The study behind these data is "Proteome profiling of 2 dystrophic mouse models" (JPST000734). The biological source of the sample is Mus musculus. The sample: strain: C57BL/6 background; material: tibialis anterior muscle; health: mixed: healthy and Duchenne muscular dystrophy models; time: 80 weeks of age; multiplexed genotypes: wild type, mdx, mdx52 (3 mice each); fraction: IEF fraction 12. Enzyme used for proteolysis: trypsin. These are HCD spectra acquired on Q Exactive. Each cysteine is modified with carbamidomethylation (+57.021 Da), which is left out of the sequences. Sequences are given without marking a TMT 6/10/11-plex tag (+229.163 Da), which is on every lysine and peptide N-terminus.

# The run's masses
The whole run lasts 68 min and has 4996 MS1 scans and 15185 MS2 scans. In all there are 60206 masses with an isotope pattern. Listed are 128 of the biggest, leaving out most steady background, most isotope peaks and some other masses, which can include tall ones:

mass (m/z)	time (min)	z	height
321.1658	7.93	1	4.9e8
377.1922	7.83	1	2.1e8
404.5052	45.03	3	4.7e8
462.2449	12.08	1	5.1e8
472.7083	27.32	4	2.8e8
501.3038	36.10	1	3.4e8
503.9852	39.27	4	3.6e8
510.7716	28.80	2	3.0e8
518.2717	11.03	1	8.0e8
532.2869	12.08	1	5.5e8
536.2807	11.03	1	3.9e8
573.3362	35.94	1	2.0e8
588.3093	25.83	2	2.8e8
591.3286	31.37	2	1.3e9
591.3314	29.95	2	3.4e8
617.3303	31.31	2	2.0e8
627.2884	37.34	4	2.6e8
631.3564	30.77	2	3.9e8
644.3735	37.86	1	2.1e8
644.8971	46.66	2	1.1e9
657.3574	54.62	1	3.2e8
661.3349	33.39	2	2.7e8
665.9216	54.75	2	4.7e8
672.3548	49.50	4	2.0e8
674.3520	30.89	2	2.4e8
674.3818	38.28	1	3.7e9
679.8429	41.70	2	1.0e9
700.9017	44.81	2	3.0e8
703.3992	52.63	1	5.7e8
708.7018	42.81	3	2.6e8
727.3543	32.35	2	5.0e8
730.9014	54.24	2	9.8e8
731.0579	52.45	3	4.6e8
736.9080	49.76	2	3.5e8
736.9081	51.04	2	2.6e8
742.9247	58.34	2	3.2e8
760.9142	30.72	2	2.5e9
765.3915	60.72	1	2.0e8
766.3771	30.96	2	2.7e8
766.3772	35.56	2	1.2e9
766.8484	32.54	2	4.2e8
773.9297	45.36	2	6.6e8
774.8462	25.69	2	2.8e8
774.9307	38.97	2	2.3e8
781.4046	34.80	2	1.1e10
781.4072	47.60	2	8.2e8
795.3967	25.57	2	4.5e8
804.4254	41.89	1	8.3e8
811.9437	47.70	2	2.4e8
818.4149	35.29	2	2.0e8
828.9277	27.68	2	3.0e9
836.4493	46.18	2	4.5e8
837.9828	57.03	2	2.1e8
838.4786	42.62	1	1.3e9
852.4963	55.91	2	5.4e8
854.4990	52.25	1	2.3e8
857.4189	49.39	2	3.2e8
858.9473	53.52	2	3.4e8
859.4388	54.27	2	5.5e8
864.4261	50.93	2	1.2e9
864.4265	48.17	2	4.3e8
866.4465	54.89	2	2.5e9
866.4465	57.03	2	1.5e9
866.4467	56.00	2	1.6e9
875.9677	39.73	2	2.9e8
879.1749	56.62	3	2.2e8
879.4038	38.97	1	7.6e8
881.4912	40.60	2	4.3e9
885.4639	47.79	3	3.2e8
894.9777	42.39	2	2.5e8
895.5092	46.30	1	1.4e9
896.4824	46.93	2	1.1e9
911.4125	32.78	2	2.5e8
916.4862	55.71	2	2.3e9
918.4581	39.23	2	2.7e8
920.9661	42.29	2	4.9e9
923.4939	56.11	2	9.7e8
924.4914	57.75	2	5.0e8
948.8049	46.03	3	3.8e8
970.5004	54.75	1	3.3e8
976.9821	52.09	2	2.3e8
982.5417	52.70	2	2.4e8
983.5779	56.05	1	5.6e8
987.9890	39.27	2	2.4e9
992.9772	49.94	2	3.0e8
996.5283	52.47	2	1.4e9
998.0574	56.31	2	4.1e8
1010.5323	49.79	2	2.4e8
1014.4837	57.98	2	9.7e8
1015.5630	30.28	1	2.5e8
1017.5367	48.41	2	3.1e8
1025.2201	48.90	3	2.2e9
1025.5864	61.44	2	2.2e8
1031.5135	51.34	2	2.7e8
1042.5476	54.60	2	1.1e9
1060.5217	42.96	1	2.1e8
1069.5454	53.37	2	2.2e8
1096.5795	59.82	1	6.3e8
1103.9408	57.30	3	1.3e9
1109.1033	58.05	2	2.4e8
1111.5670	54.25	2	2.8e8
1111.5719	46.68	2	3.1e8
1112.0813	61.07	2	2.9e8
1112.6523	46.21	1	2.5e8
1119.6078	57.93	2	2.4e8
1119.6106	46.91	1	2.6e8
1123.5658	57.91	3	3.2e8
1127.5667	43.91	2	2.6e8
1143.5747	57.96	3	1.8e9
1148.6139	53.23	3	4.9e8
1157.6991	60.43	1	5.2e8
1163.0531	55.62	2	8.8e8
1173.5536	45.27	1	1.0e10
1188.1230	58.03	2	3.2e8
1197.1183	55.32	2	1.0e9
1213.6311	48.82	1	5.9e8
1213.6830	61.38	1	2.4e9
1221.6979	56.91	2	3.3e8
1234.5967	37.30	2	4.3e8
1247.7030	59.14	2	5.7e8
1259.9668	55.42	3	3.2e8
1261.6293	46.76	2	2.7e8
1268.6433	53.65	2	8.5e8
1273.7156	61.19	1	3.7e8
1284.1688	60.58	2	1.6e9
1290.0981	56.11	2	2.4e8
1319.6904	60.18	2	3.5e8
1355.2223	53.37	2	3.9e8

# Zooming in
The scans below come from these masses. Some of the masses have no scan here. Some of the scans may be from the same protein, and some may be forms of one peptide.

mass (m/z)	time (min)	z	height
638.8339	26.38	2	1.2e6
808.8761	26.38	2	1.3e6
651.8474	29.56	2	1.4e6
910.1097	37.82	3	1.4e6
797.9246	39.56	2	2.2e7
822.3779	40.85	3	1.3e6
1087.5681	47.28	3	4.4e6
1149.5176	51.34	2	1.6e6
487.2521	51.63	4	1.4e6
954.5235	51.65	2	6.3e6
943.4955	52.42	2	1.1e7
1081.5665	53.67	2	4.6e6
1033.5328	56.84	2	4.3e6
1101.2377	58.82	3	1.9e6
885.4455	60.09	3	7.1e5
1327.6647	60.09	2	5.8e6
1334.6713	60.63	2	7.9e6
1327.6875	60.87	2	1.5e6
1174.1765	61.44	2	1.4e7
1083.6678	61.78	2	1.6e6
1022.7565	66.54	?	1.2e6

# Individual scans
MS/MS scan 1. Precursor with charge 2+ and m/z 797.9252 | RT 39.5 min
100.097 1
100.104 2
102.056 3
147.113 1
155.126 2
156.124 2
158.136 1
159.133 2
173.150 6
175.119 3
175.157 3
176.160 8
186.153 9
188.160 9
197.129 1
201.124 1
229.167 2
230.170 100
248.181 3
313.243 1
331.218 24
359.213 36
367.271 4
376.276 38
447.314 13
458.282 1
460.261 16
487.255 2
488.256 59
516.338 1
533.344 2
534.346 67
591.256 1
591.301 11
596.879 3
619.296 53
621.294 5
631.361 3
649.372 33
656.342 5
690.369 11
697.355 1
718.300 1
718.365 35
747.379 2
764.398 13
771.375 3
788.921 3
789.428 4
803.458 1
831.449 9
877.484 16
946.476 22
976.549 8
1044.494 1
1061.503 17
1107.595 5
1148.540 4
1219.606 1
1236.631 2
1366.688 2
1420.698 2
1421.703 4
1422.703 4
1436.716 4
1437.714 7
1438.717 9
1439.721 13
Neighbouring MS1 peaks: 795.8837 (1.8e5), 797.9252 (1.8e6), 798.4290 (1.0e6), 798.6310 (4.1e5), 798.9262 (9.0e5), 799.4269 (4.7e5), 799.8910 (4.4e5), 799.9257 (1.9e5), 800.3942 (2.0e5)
Assigned peaks:
ion	m/z
y1	376.276
y2	447.314
y3	534.346
y4	649.372
y5	764.398
y6	877.484
y7	976.549
y8	1107.595
y9	1236.631
b1	359.213
b2	488.256
b3	619.296
b4	718.365
b5	831.449
b6	946.476
b7	1061.503
b8	1148.540
y3-H2O	516.338
y4-H2O	631.361
y5-NH3	747.379
y9-NH3	1219.606
a1	331.218
a2	460.261
a3	591.301
a4	690.369
a5	803.458
precursor-H2O(2+)	788.921
immonium E	102.056
tag ion	230.170
precursor-H2O(2+) 13C	789.428
Proposed sequence: EEMVLDDSAK 99%

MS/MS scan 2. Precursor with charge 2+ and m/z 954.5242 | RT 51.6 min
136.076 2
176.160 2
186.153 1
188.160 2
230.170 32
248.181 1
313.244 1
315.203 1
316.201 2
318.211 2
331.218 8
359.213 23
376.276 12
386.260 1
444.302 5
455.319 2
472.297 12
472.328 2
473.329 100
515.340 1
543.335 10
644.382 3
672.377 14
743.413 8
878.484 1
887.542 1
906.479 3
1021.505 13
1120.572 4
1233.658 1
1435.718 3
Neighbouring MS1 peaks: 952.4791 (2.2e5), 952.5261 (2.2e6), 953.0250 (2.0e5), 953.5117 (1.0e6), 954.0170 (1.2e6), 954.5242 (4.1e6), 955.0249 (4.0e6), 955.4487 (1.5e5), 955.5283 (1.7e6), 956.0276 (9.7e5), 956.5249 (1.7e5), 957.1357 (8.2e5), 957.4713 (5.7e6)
Assigned peaks:
ion	m/z
y1	376.276
y2	473.329
y6	887.542
b1	359.213
b2	472.297
b3	543.335
b4	672.377
b5	743.413
b6	906.479
b7	1021.505
b8	1120.572
b9	1233.658
b11	1435.718
y2-H2O	455.319
a1	331.218
a2	444.302
a3	515.340
a4	644.382
a6	878.484
immonium Y	136.076
tag ion	230.170
Proposed sequence: EIAEAYDVLSDPK 99%

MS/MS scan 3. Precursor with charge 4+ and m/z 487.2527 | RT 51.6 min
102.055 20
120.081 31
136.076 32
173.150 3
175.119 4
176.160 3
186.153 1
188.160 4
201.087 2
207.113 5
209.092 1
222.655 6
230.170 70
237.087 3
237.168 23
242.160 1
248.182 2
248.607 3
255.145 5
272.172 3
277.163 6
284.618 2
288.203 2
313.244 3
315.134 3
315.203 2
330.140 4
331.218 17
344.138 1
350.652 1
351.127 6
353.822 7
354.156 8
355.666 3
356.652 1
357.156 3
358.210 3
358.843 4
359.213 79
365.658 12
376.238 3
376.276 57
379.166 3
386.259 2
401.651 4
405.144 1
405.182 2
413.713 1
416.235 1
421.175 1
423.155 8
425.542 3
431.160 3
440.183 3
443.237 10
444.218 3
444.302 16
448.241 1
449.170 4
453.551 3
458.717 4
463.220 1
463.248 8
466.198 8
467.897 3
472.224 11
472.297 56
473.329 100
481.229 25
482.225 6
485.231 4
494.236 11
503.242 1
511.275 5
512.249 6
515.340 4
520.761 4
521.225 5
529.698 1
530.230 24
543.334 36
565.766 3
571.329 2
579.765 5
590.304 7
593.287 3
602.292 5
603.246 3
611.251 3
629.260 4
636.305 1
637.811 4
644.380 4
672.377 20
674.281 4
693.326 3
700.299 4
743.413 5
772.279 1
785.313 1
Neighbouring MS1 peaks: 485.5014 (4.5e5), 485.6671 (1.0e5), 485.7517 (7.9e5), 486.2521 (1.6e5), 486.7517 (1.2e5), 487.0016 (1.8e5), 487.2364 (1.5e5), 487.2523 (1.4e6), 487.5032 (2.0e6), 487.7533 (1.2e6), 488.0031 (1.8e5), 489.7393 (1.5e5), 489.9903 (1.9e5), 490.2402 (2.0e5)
Assigned peaks: -
Proposed sequence: unidentified

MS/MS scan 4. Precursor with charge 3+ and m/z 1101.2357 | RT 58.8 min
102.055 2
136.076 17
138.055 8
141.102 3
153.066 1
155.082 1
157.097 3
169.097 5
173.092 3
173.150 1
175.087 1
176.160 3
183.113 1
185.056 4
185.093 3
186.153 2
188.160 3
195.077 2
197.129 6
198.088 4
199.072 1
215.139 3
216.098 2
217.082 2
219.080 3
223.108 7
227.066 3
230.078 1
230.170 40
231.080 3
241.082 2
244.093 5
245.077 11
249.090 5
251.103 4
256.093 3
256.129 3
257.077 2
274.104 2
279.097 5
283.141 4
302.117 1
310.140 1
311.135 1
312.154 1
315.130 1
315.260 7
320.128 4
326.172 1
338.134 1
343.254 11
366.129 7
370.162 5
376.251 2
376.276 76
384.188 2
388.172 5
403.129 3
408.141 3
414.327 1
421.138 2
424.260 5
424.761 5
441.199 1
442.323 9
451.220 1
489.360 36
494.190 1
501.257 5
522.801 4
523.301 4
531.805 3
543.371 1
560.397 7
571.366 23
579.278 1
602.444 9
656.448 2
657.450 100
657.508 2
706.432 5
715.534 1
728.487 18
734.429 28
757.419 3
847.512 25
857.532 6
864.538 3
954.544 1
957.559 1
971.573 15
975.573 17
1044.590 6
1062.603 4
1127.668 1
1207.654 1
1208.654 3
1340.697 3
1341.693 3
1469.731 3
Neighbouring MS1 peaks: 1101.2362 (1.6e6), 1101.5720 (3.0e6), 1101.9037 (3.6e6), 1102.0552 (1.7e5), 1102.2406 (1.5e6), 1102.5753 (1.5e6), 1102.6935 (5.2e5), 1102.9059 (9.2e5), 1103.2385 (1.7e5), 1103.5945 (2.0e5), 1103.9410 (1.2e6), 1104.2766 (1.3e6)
Assigned peaks: -
Proposed sequence: unidentified

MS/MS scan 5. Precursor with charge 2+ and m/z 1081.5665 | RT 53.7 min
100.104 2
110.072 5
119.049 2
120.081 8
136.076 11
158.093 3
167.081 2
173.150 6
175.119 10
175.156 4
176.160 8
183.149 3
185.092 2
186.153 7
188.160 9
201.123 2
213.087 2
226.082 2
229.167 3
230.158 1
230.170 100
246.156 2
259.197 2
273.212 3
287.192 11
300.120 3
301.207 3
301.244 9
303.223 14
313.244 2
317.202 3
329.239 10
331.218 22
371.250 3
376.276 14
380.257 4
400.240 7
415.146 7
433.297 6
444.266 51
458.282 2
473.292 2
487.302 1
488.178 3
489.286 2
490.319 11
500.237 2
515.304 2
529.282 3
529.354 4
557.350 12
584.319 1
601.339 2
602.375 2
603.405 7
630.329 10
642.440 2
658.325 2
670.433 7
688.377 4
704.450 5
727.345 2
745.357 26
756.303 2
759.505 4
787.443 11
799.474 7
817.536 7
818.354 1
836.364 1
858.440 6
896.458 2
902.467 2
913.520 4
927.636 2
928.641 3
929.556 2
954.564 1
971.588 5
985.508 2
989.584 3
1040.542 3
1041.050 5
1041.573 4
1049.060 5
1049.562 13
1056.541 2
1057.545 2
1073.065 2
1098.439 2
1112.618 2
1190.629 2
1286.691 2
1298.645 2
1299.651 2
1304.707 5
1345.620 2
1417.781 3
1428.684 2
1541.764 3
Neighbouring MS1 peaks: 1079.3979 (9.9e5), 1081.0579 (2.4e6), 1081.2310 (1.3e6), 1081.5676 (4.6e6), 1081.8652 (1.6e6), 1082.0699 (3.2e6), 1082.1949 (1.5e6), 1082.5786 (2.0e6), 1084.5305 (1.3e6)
Assigned peaks:
ion	m/z
y1	175.119
y2	246.156
y4	487.302
y5	601.339
y6	688.377
y7	787.443
y8	902.467
b1	329.239
b2	444.266
b3	557.350
b4	670.433
b5	799.474
b6	913.520
b7	1041.573
b8	1112.618
y1-NH3	158.093
y5-NH3	584.319
y9-CH4SO	985.508
y10-CH4SO	1056.541
y12-CH4SO	1298.645
y12-NH3	1345.620
a1	301.244
a3	529.354
a4	642.440
precursor-CH4SO(2+)	1049.060
tag ion	230.170
precursor-CH4SO(2+) 13C	1049.562
y10-CH4SO 13C	1057.545
y12-CH4SO 13C	1299.651
Proposed sequence: VDILENQAM[+15.9949]DVSNQLAR with an M+1 precursor 99%

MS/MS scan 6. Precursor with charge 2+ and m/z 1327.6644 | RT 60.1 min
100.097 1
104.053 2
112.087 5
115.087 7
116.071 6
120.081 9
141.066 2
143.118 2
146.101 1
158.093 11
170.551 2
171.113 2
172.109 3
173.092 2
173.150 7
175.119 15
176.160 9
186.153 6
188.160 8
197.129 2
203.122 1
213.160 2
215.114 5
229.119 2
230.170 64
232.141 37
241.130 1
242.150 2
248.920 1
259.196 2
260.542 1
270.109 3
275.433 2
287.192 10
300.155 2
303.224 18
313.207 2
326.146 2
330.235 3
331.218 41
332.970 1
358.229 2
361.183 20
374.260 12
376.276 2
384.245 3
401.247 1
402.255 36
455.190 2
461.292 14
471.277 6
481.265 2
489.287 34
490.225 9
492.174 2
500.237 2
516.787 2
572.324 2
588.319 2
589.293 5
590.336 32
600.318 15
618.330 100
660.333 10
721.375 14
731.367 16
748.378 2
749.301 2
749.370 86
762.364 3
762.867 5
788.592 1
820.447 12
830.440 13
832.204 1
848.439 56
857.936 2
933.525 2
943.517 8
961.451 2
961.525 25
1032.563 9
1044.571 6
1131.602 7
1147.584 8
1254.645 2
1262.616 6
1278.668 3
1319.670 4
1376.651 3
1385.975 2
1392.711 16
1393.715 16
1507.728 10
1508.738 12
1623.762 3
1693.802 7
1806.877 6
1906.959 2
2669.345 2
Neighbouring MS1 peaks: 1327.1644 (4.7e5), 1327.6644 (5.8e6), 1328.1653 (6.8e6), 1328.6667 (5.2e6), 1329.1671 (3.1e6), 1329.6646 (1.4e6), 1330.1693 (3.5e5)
Assigned peaks:
ion	m/z
y1	175.119
y2	232.141
y3	361.183
y4	490.225
y5	589.293
y6	660.333
y7	731.367
y8	830.440
y9	943.517
y10	1044.571
y11	1131.602
y12	1278.668
y13	1392.711
y14	1507.728
y16	1693.802
y17	1806.877
b1	331.218
b2	402.255
b3	489.287
b4	618.330
b5	749.370
b6	848.439
b7	961.525
b8	1032.563
b9	1147.584
b10	1262.616
b11	1376.651
y1-NH3	158.093
y2-NH3	215.114
b2-H2O	384.245
b3-H2O	471.277
b4-H2O	600.318
a1	303.224
a2	374.260
a3	461.292
a4	590.336
a5	721.375
a6	820.447
a7	933.525
internal VA-CO	143.118
internal VA	171.113
internal VL	213.160
internal VE	229.119
internal VAA	242.150
internal LAD	300.155
internal DDNF	492.174
immonium M	104.053
immonium R-NH3	112.087
immonium F	120.081
tag ion	230.170
y13 13C	1393.715
y14 13C	1508.738
Proposed sequence: TASEMVLADDNFSTIVAAVEEGR 99%

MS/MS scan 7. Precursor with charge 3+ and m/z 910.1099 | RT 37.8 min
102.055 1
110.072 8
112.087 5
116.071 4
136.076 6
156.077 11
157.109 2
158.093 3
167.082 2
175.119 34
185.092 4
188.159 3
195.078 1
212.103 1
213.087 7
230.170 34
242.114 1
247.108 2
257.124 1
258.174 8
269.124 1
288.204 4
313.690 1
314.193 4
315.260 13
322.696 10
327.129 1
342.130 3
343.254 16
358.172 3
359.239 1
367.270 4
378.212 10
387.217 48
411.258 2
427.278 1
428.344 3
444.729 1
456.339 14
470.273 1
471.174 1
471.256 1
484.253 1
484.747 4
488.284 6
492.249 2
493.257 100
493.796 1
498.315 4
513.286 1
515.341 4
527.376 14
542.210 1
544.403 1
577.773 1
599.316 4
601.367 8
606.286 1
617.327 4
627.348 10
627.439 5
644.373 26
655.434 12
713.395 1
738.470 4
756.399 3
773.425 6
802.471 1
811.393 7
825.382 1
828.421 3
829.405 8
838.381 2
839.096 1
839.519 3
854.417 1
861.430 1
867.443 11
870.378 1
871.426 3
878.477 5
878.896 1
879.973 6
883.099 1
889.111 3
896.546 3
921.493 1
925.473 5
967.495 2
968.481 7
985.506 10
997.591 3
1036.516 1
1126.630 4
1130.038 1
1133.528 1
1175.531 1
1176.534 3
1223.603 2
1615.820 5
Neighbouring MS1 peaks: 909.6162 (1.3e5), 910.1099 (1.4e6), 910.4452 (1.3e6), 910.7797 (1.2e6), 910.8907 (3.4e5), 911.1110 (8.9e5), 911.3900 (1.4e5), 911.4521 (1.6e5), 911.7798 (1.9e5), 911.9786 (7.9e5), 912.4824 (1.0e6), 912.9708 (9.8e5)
Assigned peaks:
ion	m/z
y1	175.119
y4	515.341
y4(2+)	258.174
y5(2+)	322.696
y6	773.425
y6(2+)	387.217
y7(2+)	444.729
y8	985.506
y8(2+)	493.257
b1	343.254
b2	456.339
b3	527.376
b4	655.434
b5	802.471
y1-H2O	157.109
y1-NH3	158.093
y2-NH3	314.193
y3-NH3	427.278
y4-NH3	498.315
y5-H2O(2+)	313.690
y6-NH3	756.399
y6-H2O(2+)	378.212
y7-NH3	871.426
y8-H2O	967.495
y8-NH3	968.481
y8-H2O(2+)	484.253
y8-NH3(2+)	484.747
y10-NH3(2+)	606.286
b5-CH4SO	738.470
b6-CH4SO	839.519
b7-CH4SO	896.546
b8-CH4SO	997.591
b9-CH4SO	1126.630
a1	315.260
a2	428.344
a4	627.439
internal DP-CO	185.092
internal DP	213.087
internal PDE	342.130
internal EALR	470.273
internal PDEE	471.174
internal PDEEA	542.210
immonium E	102.055
immonium R-NH3	112.087
immonium Y	136.076
tag ion	230.170
Proposed sequence: ILAQM[+15.9949]TGTEYM[+15.9949]QDPDEEALRR 99%

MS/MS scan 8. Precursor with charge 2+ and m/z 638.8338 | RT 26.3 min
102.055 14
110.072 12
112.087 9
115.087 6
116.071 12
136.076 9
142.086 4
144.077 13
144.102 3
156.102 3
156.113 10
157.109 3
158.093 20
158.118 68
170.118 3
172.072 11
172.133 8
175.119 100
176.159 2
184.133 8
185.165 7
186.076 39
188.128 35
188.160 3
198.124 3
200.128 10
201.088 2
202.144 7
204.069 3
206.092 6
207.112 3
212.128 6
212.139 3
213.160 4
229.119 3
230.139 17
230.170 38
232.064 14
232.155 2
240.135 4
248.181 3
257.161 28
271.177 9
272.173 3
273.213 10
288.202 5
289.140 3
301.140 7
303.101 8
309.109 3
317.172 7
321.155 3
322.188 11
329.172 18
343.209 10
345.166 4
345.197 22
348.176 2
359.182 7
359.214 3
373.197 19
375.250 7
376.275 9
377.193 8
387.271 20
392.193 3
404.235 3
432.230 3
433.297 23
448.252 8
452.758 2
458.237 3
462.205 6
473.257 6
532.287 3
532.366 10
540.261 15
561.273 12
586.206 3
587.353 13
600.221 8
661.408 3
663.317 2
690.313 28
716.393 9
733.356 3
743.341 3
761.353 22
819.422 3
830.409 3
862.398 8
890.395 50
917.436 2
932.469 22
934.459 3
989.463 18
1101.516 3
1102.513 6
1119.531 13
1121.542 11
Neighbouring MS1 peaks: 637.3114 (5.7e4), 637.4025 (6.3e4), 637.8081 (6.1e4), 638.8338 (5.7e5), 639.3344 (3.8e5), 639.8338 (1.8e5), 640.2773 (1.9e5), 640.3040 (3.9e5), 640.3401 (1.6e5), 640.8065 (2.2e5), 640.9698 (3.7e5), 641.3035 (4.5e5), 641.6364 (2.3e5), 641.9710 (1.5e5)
Assigned peaks:
ion	m/z
y1	175.119
y2	288.202
y3	387.271
y5	587.353
y6	716.393
y8	932.469
b1	345.197
b2	432.230
b3	561.273
b4	690.313
b5	761.353
b6	890.395
b7	989.463
y1-H2O	157.109
y1-NH3	158.093
y2-NH3	271.177
b5-H2O	743.341
a2	404.235
a5	733.356
a6	862.398
immonium E	102.055
immonium R-NH3	112.087
tag ion	230.170
Proposed sequence: DSEEAEVIR 99%

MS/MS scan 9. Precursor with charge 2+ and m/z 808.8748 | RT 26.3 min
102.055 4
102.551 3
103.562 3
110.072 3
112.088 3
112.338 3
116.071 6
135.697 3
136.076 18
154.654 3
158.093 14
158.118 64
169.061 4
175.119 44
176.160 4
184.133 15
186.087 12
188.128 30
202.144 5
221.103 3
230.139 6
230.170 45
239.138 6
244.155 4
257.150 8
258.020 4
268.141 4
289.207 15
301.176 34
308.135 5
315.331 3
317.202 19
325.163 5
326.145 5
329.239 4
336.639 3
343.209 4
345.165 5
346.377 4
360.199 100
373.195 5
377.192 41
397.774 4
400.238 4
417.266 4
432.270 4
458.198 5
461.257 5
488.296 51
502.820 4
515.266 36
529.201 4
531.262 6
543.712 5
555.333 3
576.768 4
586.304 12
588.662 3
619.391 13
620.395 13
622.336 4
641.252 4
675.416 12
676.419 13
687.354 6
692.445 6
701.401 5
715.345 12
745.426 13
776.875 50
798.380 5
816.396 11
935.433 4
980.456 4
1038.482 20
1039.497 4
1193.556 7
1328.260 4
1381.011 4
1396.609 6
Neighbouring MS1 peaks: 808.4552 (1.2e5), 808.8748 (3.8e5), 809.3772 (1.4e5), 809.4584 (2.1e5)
Assigned peaks: -
Proposed sequence: no reliable match

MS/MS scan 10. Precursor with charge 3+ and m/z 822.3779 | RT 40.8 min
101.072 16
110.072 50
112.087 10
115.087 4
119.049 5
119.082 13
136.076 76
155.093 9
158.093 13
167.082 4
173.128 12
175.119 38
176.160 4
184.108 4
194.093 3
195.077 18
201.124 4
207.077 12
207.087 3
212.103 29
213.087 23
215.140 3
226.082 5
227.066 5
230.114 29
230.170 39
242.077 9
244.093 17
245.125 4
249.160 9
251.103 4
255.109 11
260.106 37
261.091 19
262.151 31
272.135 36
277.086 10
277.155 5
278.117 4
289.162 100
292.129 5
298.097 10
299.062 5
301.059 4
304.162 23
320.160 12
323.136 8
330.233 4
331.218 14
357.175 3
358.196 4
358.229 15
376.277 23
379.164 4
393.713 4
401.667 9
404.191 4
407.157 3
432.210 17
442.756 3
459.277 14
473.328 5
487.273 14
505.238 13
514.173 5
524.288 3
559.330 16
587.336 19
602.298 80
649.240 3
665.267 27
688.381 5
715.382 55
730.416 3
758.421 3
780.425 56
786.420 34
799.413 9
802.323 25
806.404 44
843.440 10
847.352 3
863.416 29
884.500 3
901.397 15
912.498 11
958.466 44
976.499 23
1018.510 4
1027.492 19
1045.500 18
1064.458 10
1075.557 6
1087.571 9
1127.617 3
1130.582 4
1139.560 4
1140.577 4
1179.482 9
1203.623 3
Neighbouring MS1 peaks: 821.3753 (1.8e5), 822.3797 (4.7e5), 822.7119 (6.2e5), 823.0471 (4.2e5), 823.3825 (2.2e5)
Assigned peaks:
ion	m/z
y1	175.119
y2	289.162
y3	404.191
y4	505.238
y5	665.267
y6	802.323
y6(2+)	401.667
y7	901.397
y8	1064.458
y9	1179.482
b1	358.229
b2	487.273
b3	602.298
b4	715.382
b5	786.420
b6	843.440
b7	958.466
b8	1045.500
y1-NH3	158.093
y2-NH3	272.135
b8-H2O	1027.492
b9-H2O	1140.577
a1	330.233
a2	459.277
a5	758.421
internal SL-CO	173.128
internal SL	201.124
internal QD	244.093
internal HC	298.097
internal LQD	357.175
internal QDY	407.157
internal HCTD	514.173
immonium Q	101.072
immonium H	110.072
immonium R-NH3	112.087
immonium Y	136.076
tag ion	230.170
Proposed sequence: QEDLAGDSLQDYVHCTDNR 99%

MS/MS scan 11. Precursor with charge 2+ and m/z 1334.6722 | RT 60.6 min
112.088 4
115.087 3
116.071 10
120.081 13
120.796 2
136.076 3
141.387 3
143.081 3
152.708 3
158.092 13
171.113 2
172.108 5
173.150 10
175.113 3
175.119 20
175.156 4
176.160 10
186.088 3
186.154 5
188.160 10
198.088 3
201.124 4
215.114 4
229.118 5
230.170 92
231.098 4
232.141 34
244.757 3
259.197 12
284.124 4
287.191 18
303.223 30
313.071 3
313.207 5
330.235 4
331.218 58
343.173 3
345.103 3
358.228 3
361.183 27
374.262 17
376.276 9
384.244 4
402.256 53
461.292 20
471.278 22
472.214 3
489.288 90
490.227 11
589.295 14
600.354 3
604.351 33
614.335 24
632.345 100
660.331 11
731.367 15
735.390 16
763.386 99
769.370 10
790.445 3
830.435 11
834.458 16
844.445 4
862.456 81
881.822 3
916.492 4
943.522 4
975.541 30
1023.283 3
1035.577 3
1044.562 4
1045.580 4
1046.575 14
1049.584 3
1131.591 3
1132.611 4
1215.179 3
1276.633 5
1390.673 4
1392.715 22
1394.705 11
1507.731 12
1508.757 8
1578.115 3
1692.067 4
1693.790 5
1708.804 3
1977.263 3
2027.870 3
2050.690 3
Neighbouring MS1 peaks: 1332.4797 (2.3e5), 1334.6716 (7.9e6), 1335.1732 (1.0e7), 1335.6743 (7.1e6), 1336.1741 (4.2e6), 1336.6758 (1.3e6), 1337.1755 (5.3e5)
Against scan 6, the neutral mass is about 14.02 Da heavier. Recurring here: scan 6's y7, y8, y9, y10, y11, y13, y14 and y16. Moved by the same mass: scan 6's b4 to 632.345, b5 to 763.386, b6 to 862.456, b7 to 975.541, b8 to 1046.575.
Assigned peaks:
ion	m/z
y1	175.119
y2	232.141
y3	361.183
y4	490.227
y5	589.295
y6	660.331
y7	731.367
y8	830.435
y9	943.522
y10	1044.562
y11	1131.591
y13	1392.715
y14	1507.731
y16	1693.790
b1	331.218
b2	402.256
b3	489.288
b4	632.345
b5	763.386
b6	862.456
b7	975.541
b8	1046.575
b10	1276.633
b11	1390.673
y1-NH3	158.092
y2-NH3	215.114
y3-H2O	343.173
y4-H2O	472.214
b2-H2O	384.244
b3-H2O	471.278
b4-H2O	614.335
b6-H2O	844.445
b14-NH3	1708.804
a1	303.223
a2	374.262
a3	461.292
a4	604.351
a5	735.390
a6	834.458
internal AA-CO	115.087
internal AA	143.081
internal VA	171.113
internal VE-CO	201.124
internal VE	229.118
internal SE[+14.0157]	231.098
internal DDN	345.103
immonium R-NH3	112.088
immonium F	120.081
tag ion	230.170
Proposed sequence: TASE[+14.0157]MVLADDNFSTIVAAVEEGR 90%

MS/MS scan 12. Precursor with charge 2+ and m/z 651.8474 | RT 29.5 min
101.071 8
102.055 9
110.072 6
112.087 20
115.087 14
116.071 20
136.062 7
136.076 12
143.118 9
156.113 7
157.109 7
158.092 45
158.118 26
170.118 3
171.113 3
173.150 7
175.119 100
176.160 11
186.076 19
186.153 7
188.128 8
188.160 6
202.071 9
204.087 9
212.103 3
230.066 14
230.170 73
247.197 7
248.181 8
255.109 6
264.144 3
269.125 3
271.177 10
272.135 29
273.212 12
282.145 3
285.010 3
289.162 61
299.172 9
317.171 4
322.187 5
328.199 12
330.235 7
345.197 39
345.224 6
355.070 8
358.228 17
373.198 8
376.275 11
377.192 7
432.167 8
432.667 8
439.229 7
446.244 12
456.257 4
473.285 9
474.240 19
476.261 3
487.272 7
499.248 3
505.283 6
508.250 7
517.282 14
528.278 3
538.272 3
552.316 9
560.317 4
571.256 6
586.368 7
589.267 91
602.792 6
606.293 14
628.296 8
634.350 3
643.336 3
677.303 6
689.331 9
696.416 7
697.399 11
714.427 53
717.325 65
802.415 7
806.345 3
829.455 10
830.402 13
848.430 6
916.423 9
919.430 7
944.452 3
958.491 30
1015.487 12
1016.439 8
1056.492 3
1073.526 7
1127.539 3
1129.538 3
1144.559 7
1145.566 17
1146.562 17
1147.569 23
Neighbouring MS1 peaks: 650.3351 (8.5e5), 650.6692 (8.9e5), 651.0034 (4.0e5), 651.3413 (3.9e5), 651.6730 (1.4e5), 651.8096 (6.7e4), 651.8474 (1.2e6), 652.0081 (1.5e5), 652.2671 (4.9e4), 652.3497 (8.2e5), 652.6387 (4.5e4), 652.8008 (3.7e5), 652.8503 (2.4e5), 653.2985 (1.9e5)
Assigned peaks:
ion	m/z
y1	175.119
y3	345.224
y4	473.285
y5	586.368
y6	714.427
y7	829.455
y8	958.491
b1	345.197
b2	474.240
b3	589.267
b4	717.325
b5	830.402
b7	1015.487
y1-H2O	157.109
y1-NH3	158.092
y2-NH3	271.177
y3-NH3	328.199
y4-NH3	456.257
y6-NH3	697.399
b3-H2O	571.256
a2	446.244
a4	689.331
a5	802.415
precursor-NH3(2+)	643.336
internal GL-CO	143.118
internal GL	171.113
internal IQG	299.172
immonium Q	101.071
immonium E	102.055
immonium R-NH3	112.087
tag ion	230.170
Proposed sequence: DEDQIQGLR 99%

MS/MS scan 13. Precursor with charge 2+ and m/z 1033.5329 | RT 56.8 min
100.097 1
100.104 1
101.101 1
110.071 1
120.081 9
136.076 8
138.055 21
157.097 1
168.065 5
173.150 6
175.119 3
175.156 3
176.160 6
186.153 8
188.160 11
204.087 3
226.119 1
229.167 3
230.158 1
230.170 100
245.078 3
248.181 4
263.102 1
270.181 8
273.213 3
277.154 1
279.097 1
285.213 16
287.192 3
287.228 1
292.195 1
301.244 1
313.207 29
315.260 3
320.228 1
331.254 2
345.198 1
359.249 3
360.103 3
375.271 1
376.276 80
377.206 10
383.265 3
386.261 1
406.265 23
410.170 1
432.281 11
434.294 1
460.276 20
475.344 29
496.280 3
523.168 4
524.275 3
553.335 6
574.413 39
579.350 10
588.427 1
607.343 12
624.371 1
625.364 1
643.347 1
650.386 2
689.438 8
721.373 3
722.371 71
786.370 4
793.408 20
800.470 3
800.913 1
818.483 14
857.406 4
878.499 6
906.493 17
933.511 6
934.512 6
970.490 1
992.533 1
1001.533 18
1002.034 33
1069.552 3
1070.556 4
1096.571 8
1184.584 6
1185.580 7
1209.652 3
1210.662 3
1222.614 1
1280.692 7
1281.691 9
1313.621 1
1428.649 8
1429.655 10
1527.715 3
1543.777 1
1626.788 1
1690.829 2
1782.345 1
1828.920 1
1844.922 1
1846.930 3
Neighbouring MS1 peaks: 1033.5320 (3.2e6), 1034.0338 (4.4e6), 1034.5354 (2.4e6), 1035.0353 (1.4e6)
Assigned peaks:
ion	m/z
y1	376.276
y2	475.344
y3	574.413
y4	689.438
y5	818.483
y6	933.511
y7	1096.571
y8	1209.652
y9	1280.692
b1	377.206
b2	524.275
b4	786.370
b5	857.406
b6	970.490
y1-NH3	359.249
y5-H2O	800.470
b2-CH4SO	460.276
b3-CH4SO	607.343
b4-CH4SO	722.371
b5-CH4SO	793.408
b6-CH4SO	906.493
b7-CH4SO	1069.552
b8-CH4SO	1184.584
b9-CH4SO	1313.621
b10-CH4SO	1428.649
b11-CH4SO	1527.715
b12-CH4SO	1626.788
a2	496.280
a3	643.347
precursor-CH4SO(2+)	1001.533
internal DED	360.103
internal FFD	410.170
internal YDED	523.168
immonium F	120.081
immonium Y	136.076
tag ion	230.170
y6 13C	934.512
precursor-CH4SO(2+) 13C	1002.034
b7-CH4SO 13C	1070.556
b8-CH4SO 13C	1185.580
y8 13C	1210.662
y9 13C	1281.691
b10-CH4SO 13C	1429.655
Proposed sequence: M[+15.9949]FFDALYDEDVVK 99%

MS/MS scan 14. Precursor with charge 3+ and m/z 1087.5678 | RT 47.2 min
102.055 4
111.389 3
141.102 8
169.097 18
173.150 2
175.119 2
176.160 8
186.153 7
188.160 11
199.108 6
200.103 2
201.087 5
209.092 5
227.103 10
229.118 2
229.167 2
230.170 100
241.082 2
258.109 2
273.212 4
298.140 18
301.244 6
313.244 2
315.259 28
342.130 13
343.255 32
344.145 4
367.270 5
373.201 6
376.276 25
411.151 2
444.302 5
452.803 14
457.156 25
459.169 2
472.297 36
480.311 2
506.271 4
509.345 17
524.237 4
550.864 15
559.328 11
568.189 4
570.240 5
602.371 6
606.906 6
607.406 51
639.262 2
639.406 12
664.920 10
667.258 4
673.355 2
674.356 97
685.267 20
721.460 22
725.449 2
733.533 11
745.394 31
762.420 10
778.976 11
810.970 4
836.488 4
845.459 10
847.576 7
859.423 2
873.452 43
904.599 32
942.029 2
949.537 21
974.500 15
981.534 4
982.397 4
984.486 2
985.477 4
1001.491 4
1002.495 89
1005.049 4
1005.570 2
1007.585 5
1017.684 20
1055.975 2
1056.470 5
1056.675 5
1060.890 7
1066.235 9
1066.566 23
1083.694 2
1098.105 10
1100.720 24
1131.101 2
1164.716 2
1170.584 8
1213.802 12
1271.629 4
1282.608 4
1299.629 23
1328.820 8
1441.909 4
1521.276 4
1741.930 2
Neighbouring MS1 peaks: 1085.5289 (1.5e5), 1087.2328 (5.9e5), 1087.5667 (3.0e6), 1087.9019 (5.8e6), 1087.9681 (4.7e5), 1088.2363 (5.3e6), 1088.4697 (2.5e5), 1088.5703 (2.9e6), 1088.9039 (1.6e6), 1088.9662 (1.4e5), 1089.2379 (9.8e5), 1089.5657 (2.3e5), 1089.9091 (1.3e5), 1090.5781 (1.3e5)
Assigned peaks:
ion	m/z
y1	376.276
y2	733.533
y2(2+)	367.270
y3	847.576
y4	904.599
y4(2+)	452.803
y5	1017.684
y5(2+)	509.345
y6	1164.716
y7(2+)	639.406
y10(2+)	810.970
y13(2+)	981.534
b1	343.255
b2	472.297
b3	559.328
b4	674.356
b5	745.394
b6	873.452
b7	1002.495
b9	1170.584
b10	1299.629
y6-CH4SO	1100.720
y7-CH4SO	1213.802
y7-CH4SO(2+)	607.406
y9-CH4SO	1441.909
y10-CH4SO(2+)	778.976
y13-CH4SO(2+)	949.537
b7-H2O	984.486
b7-NH3	985.477
b10-NH3	1282.608
a1	315.259
a2	444.302
a6	845.459
a7	974.500
a10	1271.629
precursor-CH4SO(3+)	1066.235
internal PA-CO	141.102
internal PA	169.097
internal EP-CO	199.108
internal AQ	200.103
internal AE	201.087
internal EP-H2O	209.092
internal EP	227.103
internal DL	229.118
internal QE	258.109
internal EPA	298.140
internal PED	342.130
internal DDL	344.145
internal PEDD	457.156
internal DDLD	459.169
internal PAEPE	524.237
internal PEDDL	570.240
internal PAEPED	639.262
internal PEDDLD	685.267
immonium E	102.055
tag ion	230.170
precursor-CH4SO(3+) 13C	1066.566
Proposed sequence: IESDAQEPAEPEDDLDIM[+15.9949]LGNKK 99%

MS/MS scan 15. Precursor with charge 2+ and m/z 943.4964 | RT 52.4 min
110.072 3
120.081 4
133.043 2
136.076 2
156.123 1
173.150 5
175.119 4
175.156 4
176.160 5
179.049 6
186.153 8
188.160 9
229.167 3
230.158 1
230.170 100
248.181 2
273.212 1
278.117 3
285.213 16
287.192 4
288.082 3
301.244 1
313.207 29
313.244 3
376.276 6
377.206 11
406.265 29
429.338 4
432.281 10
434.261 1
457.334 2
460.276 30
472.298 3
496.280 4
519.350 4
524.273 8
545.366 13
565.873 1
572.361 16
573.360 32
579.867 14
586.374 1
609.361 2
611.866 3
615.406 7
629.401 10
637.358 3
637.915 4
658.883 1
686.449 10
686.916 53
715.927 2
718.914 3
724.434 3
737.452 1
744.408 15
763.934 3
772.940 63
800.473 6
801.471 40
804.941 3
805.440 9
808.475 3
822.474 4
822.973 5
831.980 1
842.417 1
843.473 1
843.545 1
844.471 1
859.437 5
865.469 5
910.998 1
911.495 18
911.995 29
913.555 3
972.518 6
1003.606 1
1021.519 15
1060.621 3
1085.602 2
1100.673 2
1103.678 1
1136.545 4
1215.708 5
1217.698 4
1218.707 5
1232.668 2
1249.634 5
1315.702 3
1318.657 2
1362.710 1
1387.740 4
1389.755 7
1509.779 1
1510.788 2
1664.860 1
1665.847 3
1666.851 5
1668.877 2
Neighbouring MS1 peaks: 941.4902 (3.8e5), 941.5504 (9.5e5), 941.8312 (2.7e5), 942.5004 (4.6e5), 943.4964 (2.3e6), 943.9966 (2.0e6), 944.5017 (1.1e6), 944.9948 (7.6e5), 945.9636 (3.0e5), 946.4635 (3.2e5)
Assigned peaks:
ion	m/z
y1	179.049
y2	278.117
y7	1021.519
y8	1136.545
y9	1249.634
y10	1362.710
y11	1509.779
b1	377.206
b2	524.273
b3	637.358
b5	865.469
b6(2+)	611.866
b8(2+)	718.914
b10(2+)	804.941
b2-CH4SO	460.276
b3-CH4SO	573.360
b4-CH4SO	686.449
b5-CH4SO	801.471
a2	496.280
a3	609.361
precursor-CH4SO(2+)	911.495
immonium F	120.081
immonium C(cam)	133.043
tag ion	230.170
precursor-CH4SO(2+) 13C	911.995
y11 13C	1510.788
Proposed sequence: M[+15.9949]FIIDKVDGDVC 90%

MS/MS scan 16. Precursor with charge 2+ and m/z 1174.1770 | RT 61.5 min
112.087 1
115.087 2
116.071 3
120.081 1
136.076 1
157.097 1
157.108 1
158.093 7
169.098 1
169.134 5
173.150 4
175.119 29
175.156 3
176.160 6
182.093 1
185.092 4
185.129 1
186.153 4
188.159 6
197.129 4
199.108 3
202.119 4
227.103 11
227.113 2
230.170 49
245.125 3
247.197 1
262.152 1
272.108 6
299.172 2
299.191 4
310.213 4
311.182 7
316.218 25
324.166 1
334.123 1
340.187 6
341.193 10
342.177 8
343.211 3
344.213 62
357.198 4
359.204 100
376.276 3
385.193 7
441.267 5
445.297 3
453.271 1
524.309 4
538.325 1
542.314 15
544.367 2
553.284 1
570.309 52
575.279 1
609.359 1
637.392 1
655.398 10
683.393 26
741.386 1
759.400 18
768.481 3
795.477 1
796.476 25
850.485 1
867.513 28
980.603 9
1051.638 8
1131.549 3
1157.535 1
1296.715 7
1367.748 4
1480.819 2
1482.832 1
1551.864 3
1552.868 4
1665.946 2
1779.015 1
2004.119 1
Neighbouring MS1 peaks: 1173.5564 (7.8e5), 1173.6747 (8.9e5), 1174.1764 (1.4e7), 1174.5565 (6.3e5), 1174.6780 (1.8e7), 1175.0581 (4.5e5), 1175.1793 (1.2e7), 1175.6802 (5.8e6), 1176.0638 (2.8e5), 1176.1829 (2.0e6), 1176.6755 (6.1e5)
Assigned peaks:
ion	m/z
y1	175.119
y2	262.152
y3	359.204
y5	575.279
y7	759.400
y12	1296.715
y13	1367.748
y15	1551.864
b1	344.213
b2	441.267
b3	570.309
b4	683.393
b5	796.476
b6	867.513
b7	980.603
b8	1051.638
y1-H2O	157.108
y1-NH3	158.093
y2-NH3	245.125
y3-H2O	341.193
y3-NH3	342.177
y7-H2O	741.386
b3-NH3	553.284
b6-NH3	850.485
a1	316.218
a3	542.314
a4	655.398
a5	768.481
internal PS-CO	157.097
internal AP	169.098
internal PV-CO	169.134
internal PS	185.092
internal LA	185.129
internal PV	197.129
internal PE-CO	199.108
internal PE	227.103
internal PVL	310.213
internal PEI	340.187
internal PEIL	453.271
internal PEILA	524.309
internal PVLLD	538.325
internal PVLLDA	609.359
internal PEILAI	637.392
immonium R-NH3	112.087
tag ion	230.170
y15 13C	1552.868
Proposed sequence: NPEILAIAPVLLDALTDPSR 99%

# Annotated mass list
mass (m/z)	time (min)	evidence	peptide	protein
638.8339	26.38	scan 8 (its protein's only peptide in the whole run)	DSEEAEVIR	Parp1 (rests on one peptide)
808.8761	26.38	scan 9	unknown	-
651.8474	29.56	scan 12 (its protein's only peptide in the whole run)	DEDQIQGLR	Metap1d (rests on one peptide)
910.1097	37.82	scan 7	ILAQM[+15.9949]TGTEYM[+15.9949]QDPDEEALRR	Ldb3
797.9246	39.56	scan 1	EEMVLDDSAK	Atp2a1
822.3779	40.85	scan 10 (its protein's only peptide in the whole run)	QEDLAGDSLQDYVHCTDNR	Gimap1 (rests on one peptide)
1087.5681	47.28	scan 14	IESDAQEPAEPEDDLDIM[+15.9949]LGNKK	Eif2s2
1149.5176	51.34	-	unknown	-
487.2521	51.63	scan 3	unknown	-
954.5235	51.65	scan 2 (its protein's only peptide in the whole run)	EIAEAYDVLSDPK	Dnajb5 (rests on one peptide)
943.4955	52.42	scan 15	M[+15.9949]FIIDKVDGDVC	Atp2a1
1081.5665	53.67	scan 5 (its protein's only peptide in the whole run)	VDILENQAM[+15.9949]DVSNQLAR with an M+1 precursor	Gstm4 (rests on one peptide)
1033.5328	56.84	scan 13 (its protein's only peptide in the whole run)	M[+15.9949]FFDALYDEDVVK	Eif4g1 (rests on one peptide)
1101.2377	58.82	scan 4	unknown	-
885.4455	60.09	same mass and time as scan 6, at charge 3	TASEMVLADDNFSTIVAAVEEGR	Atp2a1 (or a close relative)
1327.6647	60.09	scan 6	TASEMVLADDNFSTIVAAVEEGR	Atp2a1 (or a close relative)
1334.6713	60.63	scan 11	TASE[+14.0157]MVLADDNFSTIVAAVEEGR	Atp2a1 (or a close relative)
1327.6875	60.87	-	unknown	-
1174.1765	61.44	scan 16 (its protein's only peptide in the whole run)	NPEILAIAPVLLDALTDPSR	Gcn1 (rests on one peptide)
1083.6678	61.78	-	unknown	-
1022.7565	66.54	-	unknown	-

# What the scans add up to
- Scans 1, 6, 11 and 15: 3 peptides of Sarcoplasmic/endoplasmic reticulum calcium ATPase 1 (Atp2a1, Q8R429). These scans cover residues 366-377, 574-583 and 729-751 of its 994 residues. 1 of the peptides could also come from a close relative.